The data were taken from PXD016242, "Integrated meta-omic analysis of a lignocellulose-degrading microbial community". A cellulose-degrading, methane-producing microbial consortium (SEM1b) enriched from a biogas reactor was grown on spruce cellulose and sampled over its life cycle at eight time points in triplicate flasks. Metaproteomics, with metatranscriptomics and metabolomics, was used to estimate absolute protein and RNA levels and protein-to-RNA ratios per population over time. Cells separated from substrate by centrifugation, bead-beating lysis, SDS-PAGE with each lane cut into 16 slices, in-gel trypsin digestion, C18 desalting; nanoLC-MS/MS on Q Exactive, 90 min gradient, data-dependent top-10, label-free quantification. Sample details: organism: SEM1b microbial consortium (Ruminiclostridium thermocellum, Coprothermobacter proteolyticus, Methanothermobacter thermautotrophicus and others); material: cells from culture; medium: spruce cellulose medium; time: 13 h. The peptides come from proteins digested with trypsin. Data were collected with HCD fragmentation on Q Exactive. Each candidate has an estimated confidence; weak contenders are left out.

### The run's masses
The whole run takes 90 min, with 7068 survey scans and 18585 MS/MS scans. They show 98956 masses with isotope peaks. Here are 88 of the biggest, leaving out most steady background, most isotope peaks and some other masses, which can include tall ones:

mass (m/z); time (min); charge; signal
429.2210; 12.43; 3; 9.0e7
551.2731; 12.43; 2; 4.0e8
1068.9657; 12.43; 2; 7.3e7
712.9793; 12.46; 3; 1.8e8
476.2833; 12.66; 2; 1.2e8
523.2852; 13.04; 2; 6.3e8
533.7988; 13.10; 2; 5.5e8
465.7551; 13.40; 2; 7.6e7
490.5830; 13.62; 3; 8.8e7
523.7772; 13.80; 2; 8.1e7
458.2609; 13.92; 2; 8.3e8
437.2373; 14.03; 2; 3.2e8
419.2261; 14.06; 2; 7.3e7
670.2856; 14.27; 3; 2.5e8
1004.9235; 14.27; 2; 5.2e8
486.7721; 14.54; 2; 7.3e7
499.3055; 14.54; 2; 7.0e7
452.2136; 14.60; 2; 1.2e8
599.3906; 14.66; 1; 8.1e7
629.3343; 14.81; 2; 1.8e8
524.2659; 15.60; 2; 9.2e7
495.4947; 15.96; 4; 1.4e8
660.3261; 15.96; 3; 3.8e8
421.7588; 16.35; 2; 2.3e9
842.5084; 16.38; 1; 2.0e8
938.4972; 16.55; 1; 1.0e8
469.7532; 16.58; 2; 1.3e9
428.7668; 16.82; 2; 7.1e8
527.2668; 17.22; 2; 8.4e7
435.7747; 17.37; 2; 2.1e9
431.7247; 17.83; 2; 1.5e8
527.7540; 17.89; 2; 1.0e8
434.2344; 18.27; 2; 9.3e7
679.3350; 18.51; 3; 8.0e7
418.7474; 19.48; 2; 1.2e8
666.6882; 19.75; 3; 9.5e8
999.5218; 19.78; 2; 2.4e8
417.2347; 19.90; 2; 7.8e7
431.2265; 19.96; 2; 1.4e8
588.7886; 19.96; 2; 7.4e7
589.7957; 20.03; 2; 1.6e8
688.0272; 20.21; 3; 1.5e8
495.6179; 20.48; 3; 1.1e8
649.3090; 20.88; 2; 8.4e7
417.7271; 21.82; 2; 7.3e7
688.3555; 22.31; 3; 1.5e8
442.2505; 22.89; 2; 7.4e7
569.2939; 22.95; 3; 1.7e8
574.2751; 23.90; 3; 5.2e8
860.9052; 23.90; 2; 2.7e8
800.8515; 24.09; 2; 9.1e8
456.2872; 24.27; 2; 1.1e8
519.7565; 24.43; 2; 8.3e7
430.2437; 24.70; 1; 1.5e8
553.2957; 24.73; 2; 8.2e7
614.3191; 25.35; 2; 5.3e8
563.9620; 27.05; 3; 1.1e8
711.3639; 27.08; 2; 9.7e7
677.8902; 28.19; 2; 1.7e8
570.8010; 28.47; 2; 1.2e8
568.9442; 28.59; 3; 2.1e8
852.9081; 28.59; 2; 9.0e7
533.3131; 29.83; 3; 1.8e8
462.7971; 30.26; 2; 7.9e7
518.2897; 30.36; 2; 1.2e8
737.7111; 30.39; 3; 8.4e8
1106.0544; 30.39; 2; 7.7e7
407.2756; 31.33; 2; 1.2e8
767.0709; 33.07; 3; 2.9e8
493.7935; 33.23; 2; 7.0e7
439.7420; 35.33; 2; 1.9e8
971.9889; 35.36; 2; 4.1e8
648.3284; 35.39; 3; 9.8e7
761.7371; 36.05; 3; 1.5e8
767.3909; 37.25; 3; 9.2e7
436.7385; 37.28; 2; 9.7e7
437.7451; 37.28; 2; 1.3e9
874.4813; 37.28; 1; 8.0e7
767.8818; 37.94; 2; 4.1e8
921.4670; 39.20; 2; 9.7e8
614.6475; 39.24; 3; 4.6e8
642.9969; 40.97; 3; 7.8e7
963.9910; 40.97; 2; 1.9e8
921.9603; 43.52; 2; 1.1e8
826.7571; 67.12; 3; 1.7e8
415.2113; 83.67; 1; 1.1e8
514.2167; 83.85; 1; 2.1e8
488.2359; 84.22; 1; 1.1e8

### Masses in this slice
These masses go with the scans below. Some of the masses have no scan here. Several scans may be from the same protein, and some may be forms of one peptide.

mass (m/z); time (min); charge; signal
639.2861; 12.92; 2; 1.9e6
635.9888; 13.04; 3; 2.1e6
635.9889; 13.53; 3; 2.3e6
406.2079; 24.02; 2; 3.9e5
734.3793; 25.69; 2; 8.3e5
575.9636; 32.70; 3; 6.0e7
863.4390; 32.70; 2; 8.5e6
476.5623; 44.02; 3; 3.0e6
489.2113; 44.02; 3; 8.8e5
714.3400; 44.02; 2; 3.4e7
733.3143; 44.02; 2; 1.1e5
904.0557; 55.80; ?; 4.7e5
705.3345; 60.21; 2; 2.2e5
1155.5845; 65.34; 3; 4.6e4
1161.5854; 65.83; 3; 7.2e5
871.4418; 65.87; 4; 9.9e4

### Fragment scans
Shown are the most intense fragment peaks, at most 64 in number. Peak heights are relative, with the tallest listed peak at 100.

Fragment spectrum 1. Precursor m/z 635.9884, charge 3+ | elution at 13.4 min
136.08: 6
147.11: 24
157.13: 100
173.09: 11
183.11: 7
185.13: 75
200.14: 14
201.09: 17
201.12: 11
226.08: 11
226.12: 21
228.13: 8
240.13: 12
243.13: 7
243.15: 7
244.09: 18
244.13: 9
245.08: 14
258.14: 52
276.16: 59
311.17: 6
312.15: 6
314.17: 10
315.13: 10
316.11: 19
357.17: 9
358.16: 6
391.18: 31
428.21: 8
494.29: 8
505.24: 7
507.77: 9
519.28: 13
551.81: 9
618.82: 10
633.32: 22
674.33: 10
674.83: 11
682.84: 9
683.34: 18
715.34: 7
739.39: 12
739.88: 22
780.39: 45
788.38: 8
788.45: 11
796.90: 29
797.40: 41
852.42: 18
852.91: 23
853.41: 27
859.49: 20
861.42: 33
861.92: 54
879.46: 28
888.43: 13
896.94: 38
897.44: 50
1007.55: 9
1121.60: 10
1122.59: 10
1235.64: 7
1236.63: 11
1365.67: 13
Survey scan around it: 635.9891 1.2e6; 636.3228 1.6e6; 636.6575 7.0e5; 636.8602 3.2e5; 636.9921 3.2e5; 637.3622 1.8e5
Ions assigned: 147.11 y1, 157.13 a2, 173.09 int. AE-CO, 185.13 b2, 200.14 int. NI-CO, 201.09 int. AE, 226.08 int. EN-H2O, 228.13 int. NI, 243.13 int. IE, 243.15 int. NK, 244.09 int. EN, 244.13 int. KD, 245.08 int. EN(deam), 258.14 y2-H2O, 276.16 y2, 314.17 b3, 315.13 int. AEN, 357.17 int. ENI, 358.16 int. IEN(deam), 391.18 y3, 428.21 b4, 505.24 int. FNKD, 519.28 y4, 618.82 y10^2, 633.32 y5, 674.33 y11-H2O^2, 674.83 y11-H2O^2 iso1, 683.34 y11^2, 739.88 y12^2, 780.39 y6, 788.38 y13-NH3^2, 796.90 y13^2, 797.40 y13^2 iso1, 852.42 y14-H2O^2, 852.91 y14-NH3^2, 853.41 y14-NH3^2 iso1, 861.42 y14^2, 861.92 y14^2 iso1, 879.46 y7, 888.43 y15-NH3^2, 896.94 y15^2, 897.44 y15^2 iso1, 1007.55 y8, 1121.60 y9, 1122.59 y9 iso1, 1236.63 y10, 1365.67 y11
Proposed peptide: LAENIEN(deam)NKVFNKDEK [more likely than not] / LAENIENN(deam)KVFNKDEK [less likely]
The doubt is over which residue is modified.

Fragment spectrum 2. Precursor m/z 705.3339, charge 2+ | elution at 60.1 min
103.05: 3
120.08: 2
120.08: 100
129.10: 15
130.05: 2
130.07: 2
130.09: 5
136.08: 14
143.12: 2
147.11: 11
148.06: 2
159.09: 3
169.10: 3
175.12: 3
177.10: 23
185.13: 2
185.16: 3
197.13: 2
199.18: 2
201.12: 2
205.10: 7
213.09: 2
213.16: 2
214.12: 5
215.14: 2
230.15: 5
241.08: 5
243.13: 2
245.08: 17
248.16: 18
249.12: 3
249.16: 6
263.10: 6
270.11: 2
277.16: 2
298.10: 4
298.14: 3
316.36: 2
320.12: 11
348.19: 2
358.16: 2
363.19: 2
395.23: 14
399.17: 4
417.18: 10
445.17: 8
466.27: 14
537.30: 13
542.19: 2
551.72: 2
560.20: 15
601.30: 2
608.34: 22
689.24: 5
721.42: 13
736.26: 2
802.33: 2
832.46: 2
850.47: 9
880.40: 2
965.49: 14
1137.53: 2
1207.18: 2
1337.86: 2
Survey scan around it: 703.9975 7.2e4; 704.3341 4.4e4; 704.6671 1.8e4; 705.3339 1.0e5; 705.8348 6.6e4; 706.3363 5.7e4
Ions assigned: 120.08 imm F, 129.10 y1-H2O, 130.09 y1-NH3, 147.11 y1, 177.10 int. GF-CO, 185.13 int. IA, 205.10 int. GF, 213.09 a2, 214.12 int. AAA, 215.14 int. EI-CO, 230.15 y2-H2O, 241.08 b2, 243.13 int. EI, 245.08 int. DE, 248.16 y2, 249.12 int. FT, 263.10 int. FD, 270.11 a3, 298.10 b3, 320.12 int. GFD, 358.16 int. DEI, 395.23 y3, 417.18 a4, 445.17 b4, 466.27 y4, 537.30 y5, 542.19 b5-H2O, 560.20 b5, 608.34 y6, 689.24 b6, 721.42 y7, 802.33 b7, 832.46 y8-H2O, 850.47 y8, 965.49 y9
Proposed peptide: EE(-h2o)GFDEIAAAFTK [about even] / E(-h2o)EGFDEIAAAFTK [less likely]
The doubt is over which residue is modified.

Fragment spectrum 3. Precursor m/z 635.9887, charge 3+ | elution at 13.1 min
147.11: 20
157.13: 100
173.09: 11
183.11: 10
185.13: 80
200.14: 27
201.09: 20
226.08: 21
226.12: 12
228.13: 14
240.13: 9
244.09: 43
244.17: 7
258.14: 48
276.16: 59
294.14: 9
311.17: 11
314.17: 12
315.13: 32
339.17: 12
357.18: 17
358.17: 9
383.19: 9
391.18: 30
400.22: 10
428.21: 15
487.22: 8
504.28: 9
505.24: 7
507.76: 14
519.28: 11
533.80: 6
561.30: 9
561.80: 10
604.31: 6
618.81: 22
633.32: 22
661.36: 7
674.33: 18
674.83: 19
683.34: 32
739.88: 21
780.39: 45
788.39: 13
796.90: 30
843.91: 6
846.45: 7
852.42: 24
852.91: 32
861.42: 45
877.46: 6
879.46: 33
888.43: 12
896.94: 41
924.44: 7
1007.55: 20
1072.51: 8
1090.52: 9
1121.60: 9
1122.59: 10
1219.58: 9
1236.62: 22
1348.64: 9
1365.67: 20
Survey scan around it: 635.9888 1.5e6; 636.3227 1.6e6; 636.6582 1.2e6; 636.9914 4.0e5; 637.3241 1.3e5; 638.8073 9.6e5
Ions assigned: 147.11 y1, 157.13 a2, 173.09 int. AE-CO, 185.13 b2, 200.14 int. NI-CO, 201.09 int. AE, 226.08 int. EN-H2O, 228.13 int. NI, 244.09 int. EN, 258.14 y2-H2O, 276.16 y2, 314.17 b3, 315.13 int. AEN, 339.17 int. ENI-H2O, 357.18 int. ENI, 358.17 int. N(deam)NK, 391.18 y3, 400.22 a4, 428.21 b4, 487.22 int. EN(deam)NK, 504.28 y8^2, 505.24 int. FNKD, 519.28 y4, 561.30 y9^2, 561.80 y9^2 iso1, 618.81 y10^2, 633.32 y5, 674.33 y11-H2O^2, 674.83 y11-H2O^2 iso1, 683.34 y11^2, 739.88 y12^2, 780.39 y6, 788.39 y13-NH3^2, 796.90 y13^2, 852.42 y14-H2O^2, 852.91 y14-NH3^2, 861.42 y14^2, 879.46 y7, 888.43 y15-NH3^2, 896.94 y15^2, 1007.55 y8, 1121.60 y9, 1236.62 y10, 1348.64 y11-NH3, 1365.67 y11
Proposed peptide: LAENIEN(deam)NKVFNKDEK [more likely than not] / LAENIENN(deam)KVFNKDEK [less likely]
The doubt is over which residue is modified.

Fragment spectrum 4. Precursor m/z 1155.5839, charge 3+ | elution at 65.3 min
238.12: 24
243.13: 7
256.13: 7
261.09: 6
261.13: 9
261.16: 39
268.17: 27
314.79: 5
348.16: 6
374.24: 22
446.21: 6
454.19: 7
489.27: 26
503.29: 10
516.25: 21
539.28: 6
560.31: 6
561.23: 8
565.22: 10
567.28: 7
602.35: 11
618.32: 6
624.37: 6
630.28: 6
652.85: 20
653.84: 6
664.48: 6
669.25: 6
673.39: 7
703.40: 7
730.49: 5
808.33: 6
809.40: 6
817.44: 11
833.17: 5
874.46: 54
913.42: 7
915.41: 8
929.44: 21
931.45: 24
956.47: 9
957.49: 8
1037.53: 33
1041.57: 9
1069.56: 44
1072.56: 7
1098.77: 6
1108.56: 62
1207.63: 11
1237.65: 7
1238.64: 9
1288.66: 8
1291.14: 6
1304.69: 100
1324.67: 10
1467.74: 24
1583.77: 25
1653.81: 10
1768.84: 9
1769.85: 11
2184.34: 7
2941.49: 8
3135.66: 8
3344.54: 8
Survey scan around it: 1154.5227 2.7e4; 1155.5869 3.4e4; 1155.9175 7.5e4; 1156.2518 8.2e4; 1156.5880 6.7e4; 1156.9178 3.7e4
Ions assigned: 238.12 int. PAS-H2O, 243.13 int. LE, 256.13 int. PAS, 261.13 int. IM(ox), 261.16 b2, 268.17 int. PVA, 348.16 int. SIM(ox), 374.24 b3, 446.21 int. M(ox)INA, 489.27 y4, 503.29 b4, 516.25 int. PASIM(ox), 560.31 b5, 602.35 y5, 652.85 y12^2, 673.39 b6, 703.40 y6, 817.44 y7, 874.46 y8, 956.47 b9, 1037.53 y9, 1041.57 a10, 1069.56 b10, 1108.56 y10, 1207.63 y11, 1237.65 b12, 1304.69 y12, 1324.67 b13, 1467.74 y13, 1653.81 y15
Proposed peptide: FLLEGLN(-nh3)GELPASIM(ox)INADYPVAYGNTLDNLK [more likely than not]

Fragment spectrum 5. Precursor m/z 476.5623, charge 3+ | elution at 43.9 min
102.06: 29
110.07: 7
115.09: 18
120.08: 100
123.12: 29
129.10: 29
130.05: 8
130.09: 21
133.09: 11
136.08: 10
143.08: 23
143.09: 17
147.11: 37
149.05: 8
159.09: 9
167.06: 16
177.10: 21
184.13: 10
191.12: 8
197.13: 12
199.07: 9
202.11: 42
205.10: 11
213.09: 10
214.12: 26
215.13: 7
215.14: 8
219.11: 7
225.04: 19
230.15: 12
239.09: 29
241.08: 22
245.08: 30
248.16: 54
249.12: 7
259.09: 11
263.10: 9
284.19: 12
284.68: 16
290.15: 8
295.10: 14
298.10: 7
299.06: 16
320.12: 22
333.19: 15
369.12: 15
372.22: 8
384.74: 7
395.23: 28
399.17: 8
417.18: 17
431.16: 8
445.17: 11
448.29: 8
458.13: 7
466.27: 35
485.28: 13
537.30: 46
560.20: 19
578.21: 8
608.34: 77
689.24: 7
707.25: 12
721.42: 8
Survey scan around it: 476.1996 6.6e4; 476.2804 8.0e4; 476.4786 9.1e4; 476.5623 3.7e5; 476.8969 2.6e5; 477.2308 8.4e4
Ions assigned: 102.06 a1, 115.09 int. AA-CO, 120.08 imm F, 129.10 y1-H2O, 130.09 y1-NH3, 143.08 int. AA, 147.11 y1, 177.10 int. GF-CO, 191.12 int. AF-CO, 205.10 int. GF, 214.12 int. AAA, 219.11 int. AF, 230.15 y2-H2O, 241.08 b2-H2O, 245.08 int. DE, 248.16 y2, 249.12 int. FT, 259.09 b2, 263.10 int. FD, 290.15 int. AAF, 298.10 b3-H2O, 320.12 int. GFD, 395.23 y3, 445.17 b4-H2O, 466.27 y4, 537.30 y5, 560.20 b5-H2O, 578.21 b5, 608.34 y6, 689.24 b6-H2O, 707.25 b6, 721.42 y7
Proposed peptide: EEGFDEIAAAFTK [almost certain]

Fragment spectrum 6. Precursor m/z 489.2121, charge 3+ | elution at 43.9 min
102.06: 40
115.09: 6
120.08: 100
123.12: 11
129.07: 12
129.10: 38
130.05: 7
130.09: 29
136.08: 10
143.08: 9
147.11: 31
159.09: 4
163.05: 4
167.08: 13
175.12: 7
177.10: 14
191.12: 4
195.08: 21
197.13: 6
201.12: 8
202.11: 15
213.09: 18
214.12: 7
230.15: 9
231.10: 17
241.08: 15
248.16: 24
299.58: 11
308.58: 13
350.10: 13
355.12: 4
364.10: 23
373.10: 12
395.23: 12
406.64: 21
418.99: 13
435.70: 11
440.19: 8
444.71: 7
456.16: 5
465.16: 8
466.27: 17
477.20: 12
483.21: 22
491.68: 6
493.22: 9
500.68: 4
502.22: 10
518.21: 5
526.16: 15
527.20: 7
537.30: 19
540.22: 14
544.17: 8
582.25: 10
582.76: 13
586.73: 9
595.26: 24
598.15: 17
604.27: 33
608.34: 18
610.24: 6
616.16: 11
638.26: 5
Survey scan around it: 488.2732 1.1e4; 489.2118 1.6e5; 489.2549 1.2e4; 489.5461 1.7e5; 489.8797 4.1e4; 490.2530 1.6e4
Compared with scan 5, the neutral mass is about 37.95 Da heavier. The peaks in common include that scan's y1, y2, y3, y4, y5 and y6. Shifted by that mass: scan 5's b5 to 616.16.
Ions assigned: 102.06 a1, 115.09 int. AA-CO, 120.08 imm F, 129.10 y1-H2O, 130.09 y1-NH3, 143.08 int. AA, 147.11 y1, 214.12 int. AAA, 230.15 y2-H2O, 231.10 a2, 241.08 b2-H2O, 248.16 y2, 395.23 y3, 466.27 y4, 483.21 parent-H2O^3, 493.22 y9-H2O^2, 502.22 y9^2, 537.30 y5, 595.26 y11-H2O^2, 598.15 b5-H2O, 604.27 y11^2, 608.34 y6, 616.16 b5
Proposed peptide: EEGFDEIAAAFTK plus a calcium ion in place of two protons (+37.947 Da), site not determined [highly likely]

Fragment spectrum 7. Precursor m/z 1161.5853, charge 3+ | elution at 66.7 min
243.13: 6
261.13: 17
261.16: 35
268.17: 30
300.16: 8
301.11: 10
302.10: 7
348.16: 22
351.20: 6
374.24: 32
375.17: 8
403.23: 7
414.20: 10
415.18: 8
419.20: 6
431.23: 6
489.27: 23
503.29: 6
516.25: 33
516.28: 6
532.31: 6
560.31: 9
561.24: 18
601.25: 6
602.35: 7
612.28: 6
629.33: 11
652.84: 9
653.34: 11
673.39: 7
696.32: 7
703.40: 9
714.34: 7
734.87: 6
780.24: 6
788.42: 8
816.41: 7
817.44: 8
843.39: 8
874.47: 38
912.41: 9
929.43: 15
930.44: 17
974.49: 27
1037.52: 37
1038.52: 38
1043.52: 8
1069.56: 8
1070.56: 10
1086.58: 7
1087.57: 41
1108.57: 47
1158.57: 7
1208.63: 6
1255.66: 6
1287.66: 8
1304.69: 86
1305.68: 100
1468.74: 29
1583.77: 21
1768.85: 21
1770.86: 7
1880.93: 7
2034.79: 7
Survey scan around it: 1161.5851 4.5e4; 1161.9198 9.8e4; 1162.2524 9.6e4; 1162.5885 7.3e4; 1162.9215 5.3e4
Ions assigned: 243.13 int. LE, 261.13 int. IM(ox), 261.16 b2, 268.17 int. PVA, 300.16 int. LEG, 301.11 int. NAD, 302.10 int. N(deam)GE, 348.16 int. SIM(ox), 374.24 b3, 375.17 int. M(ox)IN, 414.20 int. INAD, 415.18 int. EGLN(deam), 419.20 int. ASIM(ox), 431.23 int. YPVA, 489.27 y4, 503.29 b4, 516.25 int. PASIM(ox), 532.31 a5, 560.31 b5, 602.35 y5, 629.33 int. PASIM(ox)I, 652.84 y12^2, 653.34 y12^2 iso1, 673.39 b6, 703.40 y6, 788.42 b7, 817.44 y7, 874.47 y8, 974.49 b9, 1037.52 y9, 1038.52 y9 iso1, 1069.56 b10-H2O, 1070.56 b10-NH3, 1087.57 b10, 1108.57 y10, 1255.66 b12, 1287.66 y12-NH3, 1304.69 y12, 1305.68 y12 iso1, 1880.93 y17
Proposed peptide: FLLEGLN(deam)GELPASIM(ox)INADYPVAYGNTLDNLK [highly likely]

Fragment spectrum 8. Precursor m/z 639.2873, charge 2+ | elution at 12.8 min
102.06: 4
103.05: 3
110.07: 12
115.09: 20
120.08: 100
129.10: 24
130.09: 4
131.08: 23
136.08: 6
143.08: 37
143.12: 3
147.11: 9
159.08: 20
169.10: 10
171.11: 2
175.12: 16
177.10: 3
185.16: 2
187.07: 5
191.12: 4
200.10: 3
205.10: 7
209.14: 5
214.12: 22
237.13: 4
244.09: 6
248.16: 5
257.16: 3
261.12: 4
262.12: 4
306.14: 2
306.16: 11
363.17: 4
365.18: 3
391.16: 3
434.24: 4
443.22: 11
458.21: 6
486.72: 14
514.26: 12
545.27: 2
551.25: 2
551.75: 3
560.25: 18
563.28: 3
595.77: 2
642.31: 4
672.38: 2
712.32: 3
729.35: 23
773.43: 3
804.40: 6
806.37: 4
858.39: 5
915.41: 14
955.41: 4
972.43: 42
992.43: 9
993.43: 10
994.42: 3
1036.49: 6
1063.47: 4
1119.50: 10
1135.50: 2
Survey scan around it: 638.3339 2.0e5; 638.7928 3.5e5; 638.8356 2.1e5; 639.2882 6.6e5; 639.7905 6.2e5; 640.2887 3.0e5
Ions assigned: 102.06 imm E, 115.09 a2, 129.10 y1-H2O, 130.09 y1-NH3, 143.08 b2, 147.11 y1, 214.12 b3, 248.16 y2, 434.24 y3, 545.27 y4-H2O, 563.28 y4, 806.37 y6, 992.43 y8, 993.43 y8 iso1, 1063.47 y9
Proposed peptide: AAAAGENEEWTK via the M+1 peak [more likely than not]

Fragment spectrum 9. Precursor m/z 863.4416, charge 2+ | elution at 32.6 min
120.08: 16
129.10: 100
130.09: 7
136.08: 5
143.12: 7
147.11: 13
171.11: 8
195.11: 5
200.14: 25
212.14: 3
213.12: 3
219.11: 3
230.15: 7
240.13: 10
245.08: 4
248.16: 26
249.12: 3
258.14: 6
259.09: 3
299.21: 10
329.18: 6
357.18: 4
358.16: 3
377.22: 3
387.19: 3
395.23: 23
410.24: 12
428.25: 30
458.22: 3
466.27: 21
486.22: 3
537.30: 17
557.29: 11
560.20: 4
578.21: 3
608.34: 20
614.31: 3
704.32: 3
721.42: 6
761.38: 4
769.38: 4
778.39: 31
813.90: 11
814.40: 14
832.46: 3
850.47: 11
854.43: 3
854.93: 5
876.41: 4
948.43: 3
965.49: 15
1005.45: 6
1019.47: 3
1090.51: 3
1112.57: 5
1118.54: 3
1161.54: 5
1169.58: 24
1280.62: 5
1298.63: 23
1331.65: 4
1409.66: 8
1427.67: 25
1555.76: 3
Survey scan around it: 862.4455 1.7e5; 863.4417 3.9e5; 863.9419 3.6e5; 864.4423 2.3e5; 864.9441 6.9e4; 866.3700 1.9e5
Compared with scan 5, the neutral mass is about 298.20 Da heavier. Recurring here: scan 5's y1, y2, y3, y4, y5, y6 and y7. Shifted by that mass: scan 5's b2 to 557.29 (b5 here), b5 to 876.41 (b8 here), b6 to 1005.45 (b9 here).
Ions assigned: 120.08 imm F, 129.10 y1-H2O, 130.09 y1-NH3, 143.12 a2, 147.11 y1, 171.11 b2, 200.14 int. AK, 219.11 int. AF, 230.15 y2-H2O, 240.13 int. KE-H2O, 245.08 int. DE, 248.16 y2, 249.12 int. FT, 258.14 int. KE, 259.09 int. EE, 299.21 b3, 329.18 int. AKE, 358.16 int. DEI, 377.22 y3-H2O, 387.19 int. KEE, 395.23 y3, 410.24 b4-H2O, 428.25 b4, 458.22 int. AKEE, 466.27 y4, 537.30 y5, 557.29 b5, 608.34 y6, 614.31 b6, 721.42 y7, 761.38 b7, 769.38 y14-H2O^2, 778.39 y14^2, 813.90 y15^2, 814.40 y15^2 iso1, 832.46 y8-H2O, 850.47 y8, 854.43 parent-H2O^2, 854.93 parent-NH3^2, 876.41 b8, 965.49 y9, 1005.45 b9, 1112.57 y10, 1118.54 b10, 1169.58 y11, 1280.62 y12-H2O, 1298.63 y12, 1331.65 b13, 1409.66 y13-H2O, 1427.67 y13, 1555.76 y14
Proposed peptide: VAKEEGFDEIAAAFTK [almost certain]

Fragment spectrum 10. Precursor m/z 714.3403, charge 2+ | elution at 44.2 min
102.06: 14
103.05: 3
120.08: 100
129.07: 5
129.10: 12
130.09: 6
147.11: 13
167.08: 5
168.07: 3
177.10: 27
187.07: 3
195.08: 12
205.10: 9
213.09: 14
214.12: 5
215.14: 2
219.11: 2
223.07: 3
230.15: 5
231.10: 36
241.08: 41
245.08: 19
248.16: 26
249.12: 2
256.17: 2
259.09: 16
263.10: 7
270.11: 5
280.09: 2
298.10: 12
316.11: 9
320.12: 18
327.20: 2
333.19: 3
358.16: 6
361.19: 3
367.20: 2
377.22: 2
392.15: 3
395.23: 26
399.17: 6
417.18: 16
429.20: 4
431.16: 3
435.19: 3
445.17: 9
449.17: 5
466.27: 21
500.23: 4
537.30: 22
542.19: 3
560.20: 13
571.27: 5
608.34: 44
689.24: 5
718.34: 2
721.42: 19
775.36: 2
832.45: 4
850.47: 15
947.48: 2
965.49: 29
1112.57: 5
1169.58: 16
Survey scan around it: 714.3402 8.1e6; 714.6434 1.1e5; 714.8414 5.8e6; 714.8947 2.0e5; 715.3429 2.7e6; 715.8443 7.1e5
Same neutral mass as scan 5, in a different charge state and at about the same time. The peaks in common include that scan's b2, y1, y2, y3, y4, y5, y6 and y7.
Ions assigned: 102.06 a1, 120.08 imm F, 129.10 y1-H2O, 130.09 y1-NH3, 147.11 y1, 177.10 int. GF-CO, 187.07 int. EG, 205.10 int. GF, 214.12 int. AAA, 219.11 int. AF, 230.15 y2-H2O, 231.10 a2, 241.08 b2-H2O, 245.08 int. DE, 248.16 y2, 249.12 int. FT, 256.17 int. IAA, 259.09 b2, 263.10 int. FD, 298.10 b3-H2O, 316.11 b3, 320.12 int. GFD, 327.20 int. IAAA, 358.16 int. DEI, 361.19 int. AAAF, 377.22 y3-H2O, 392.15 int. FDE, 395.23 y3, 429.20 int. DEIA, 445.17 b4-H2O, 449.17 int. EGFD, 466.27 y4, 537.30 y5, 560.20 b5-H2O, 608.34 y6, 689.24 b6-H2O, 721.42 y7, 832.45 y8-H2O, 850.47 y8, 947.48 y9-H2O, 965.49 y9, 1112.57 y10, 1169.58 y11
Proposed peptide: EEGFDEIAAAFTK [almost certain]

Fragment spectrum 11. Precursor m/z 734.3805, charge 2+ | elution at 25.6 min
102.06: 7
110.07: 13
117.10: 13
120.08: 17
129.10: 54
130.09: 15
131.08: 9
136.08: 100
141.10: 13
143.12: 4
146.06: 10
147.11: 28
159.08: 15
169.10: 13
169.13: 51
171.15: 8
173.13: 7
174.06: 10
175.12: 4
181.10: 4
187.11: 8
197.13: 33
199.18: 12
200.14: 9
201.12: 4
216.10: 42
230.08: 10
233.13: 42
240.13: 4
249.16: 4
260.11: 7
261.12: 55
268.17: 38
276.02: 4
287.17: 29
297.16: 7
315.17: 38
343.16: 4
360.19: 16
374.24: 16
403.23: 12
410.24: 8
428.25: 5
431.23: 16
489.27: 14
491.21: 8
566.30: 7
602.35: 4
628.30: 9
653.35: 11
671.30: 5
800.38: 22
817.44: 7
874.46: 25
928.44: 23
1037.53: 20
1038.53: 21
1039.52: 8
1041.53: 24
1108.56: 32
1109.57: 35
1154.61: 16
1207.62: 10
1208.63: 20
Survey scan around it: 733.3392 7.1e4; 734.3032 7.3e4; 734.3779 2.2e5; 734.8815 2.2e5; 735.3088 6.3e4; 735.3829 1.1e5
Relative to scan 7, this peptide measures about 2014.99 Da lighter. The peaks in common include scan 7's y4, y5, y7, y8, y9 and y10.
Ions assigned: 129.10 y1-H2O, 130.09 y1-NH3, 136.08 imm Y, 147.11 y1, 233.13 a2, 261.12 b2, 268.17 int. PVA, 343.16 int. LDN, 360.19 b3, 374.24 y3, 403.23 a4, 431.23 b4, 489.27 y4, 602.35 y5, 817.44 y7, 874.46 y8, 1037.53 y9, 1038.53 y9 iso1, 1108.56 y10, 1109.57 y10 iso1, 1207.62 y11
Proposed peptide: YPVAYGNTLDNLK [almost certain]

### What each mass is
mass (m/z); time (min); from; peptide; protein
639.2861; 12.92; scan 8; AAAAGENEEWTK via the M+1 peak (uncertain); Rubrerythrin (A3DDR5), if the peptide is right
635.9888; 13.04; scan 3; LAENIEN(deam)NKVFNKDEK (site uncertain); Rubrerythrin (A3DDR5)
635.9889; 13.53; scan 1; LAENIEN(deam)NKVFNKDEK (site uncertain); Rubrerythrin (A3DDR5)
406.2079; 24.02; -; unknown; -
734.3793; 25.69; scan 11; YPVAYGNTLDNLK; Rubrerythrin (A3DDR5)
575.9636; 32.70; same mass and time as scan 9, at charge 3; VAKEEGFDEIAAAFTK; Rubrerythrin (A3DDR5)
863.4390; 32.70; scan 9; VAKEEGFDEIAAAFTK; Rubrerythrin (A3DDR5)
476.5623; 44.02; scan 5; EEGFDEIAAAFTK; Rubrerythrin (A3DDR5)
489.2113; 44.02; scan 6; EEGFDEIAAAFTK with a calcium ion in place of two protons (+37.947 Da) (unlocalised); Rubrerythrin (A3DDR5)
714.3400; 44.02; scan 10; EEGFDEIAAAFTK; Rubrerythrin (A3DDR5)
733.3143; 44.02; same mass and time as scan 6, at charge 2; EEGFDEIAAAFTK plus a calcium ion in place of two protons (+37.947 Da), site not determined; Rubrerythrin (A3DDR5)
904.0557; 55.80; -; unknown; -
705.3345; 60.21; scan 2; EE(-h2o)GFDEIAAAFTK (site uncertain); Rubrerythrin (A3DDR5)
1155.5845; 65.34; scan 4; FLLEGLN(-nh3)GELPASIM(ox)INADYPVAYGNTLDNLK (uncertain); Rubrerythrin (A3DDR5), if the peptide is right
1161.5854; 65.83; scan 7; FLLEGLN(deam)GELPASIM(ox)INADYPVAYGNTLDNLK; Rubrerythrin (A3DDR5)
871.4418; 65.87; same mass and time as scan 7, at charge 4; FLLEGLN(deam)GELPASIM(ox)INADYPVAYGNTLDNLK; Rubrerythrin (A3DDR5)

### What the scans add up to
- Scans 1, 2, 3, 5, 6, 7, 9, 10 and 11: 5 peptides of Rubrerythrin (Cthe_0860, A3DDR5, Acetivibrio thermocellus). These scans cover residues 63-94, 114-129 and 144-159 of its 197 residues. Scans 4 and 8 may belong here too.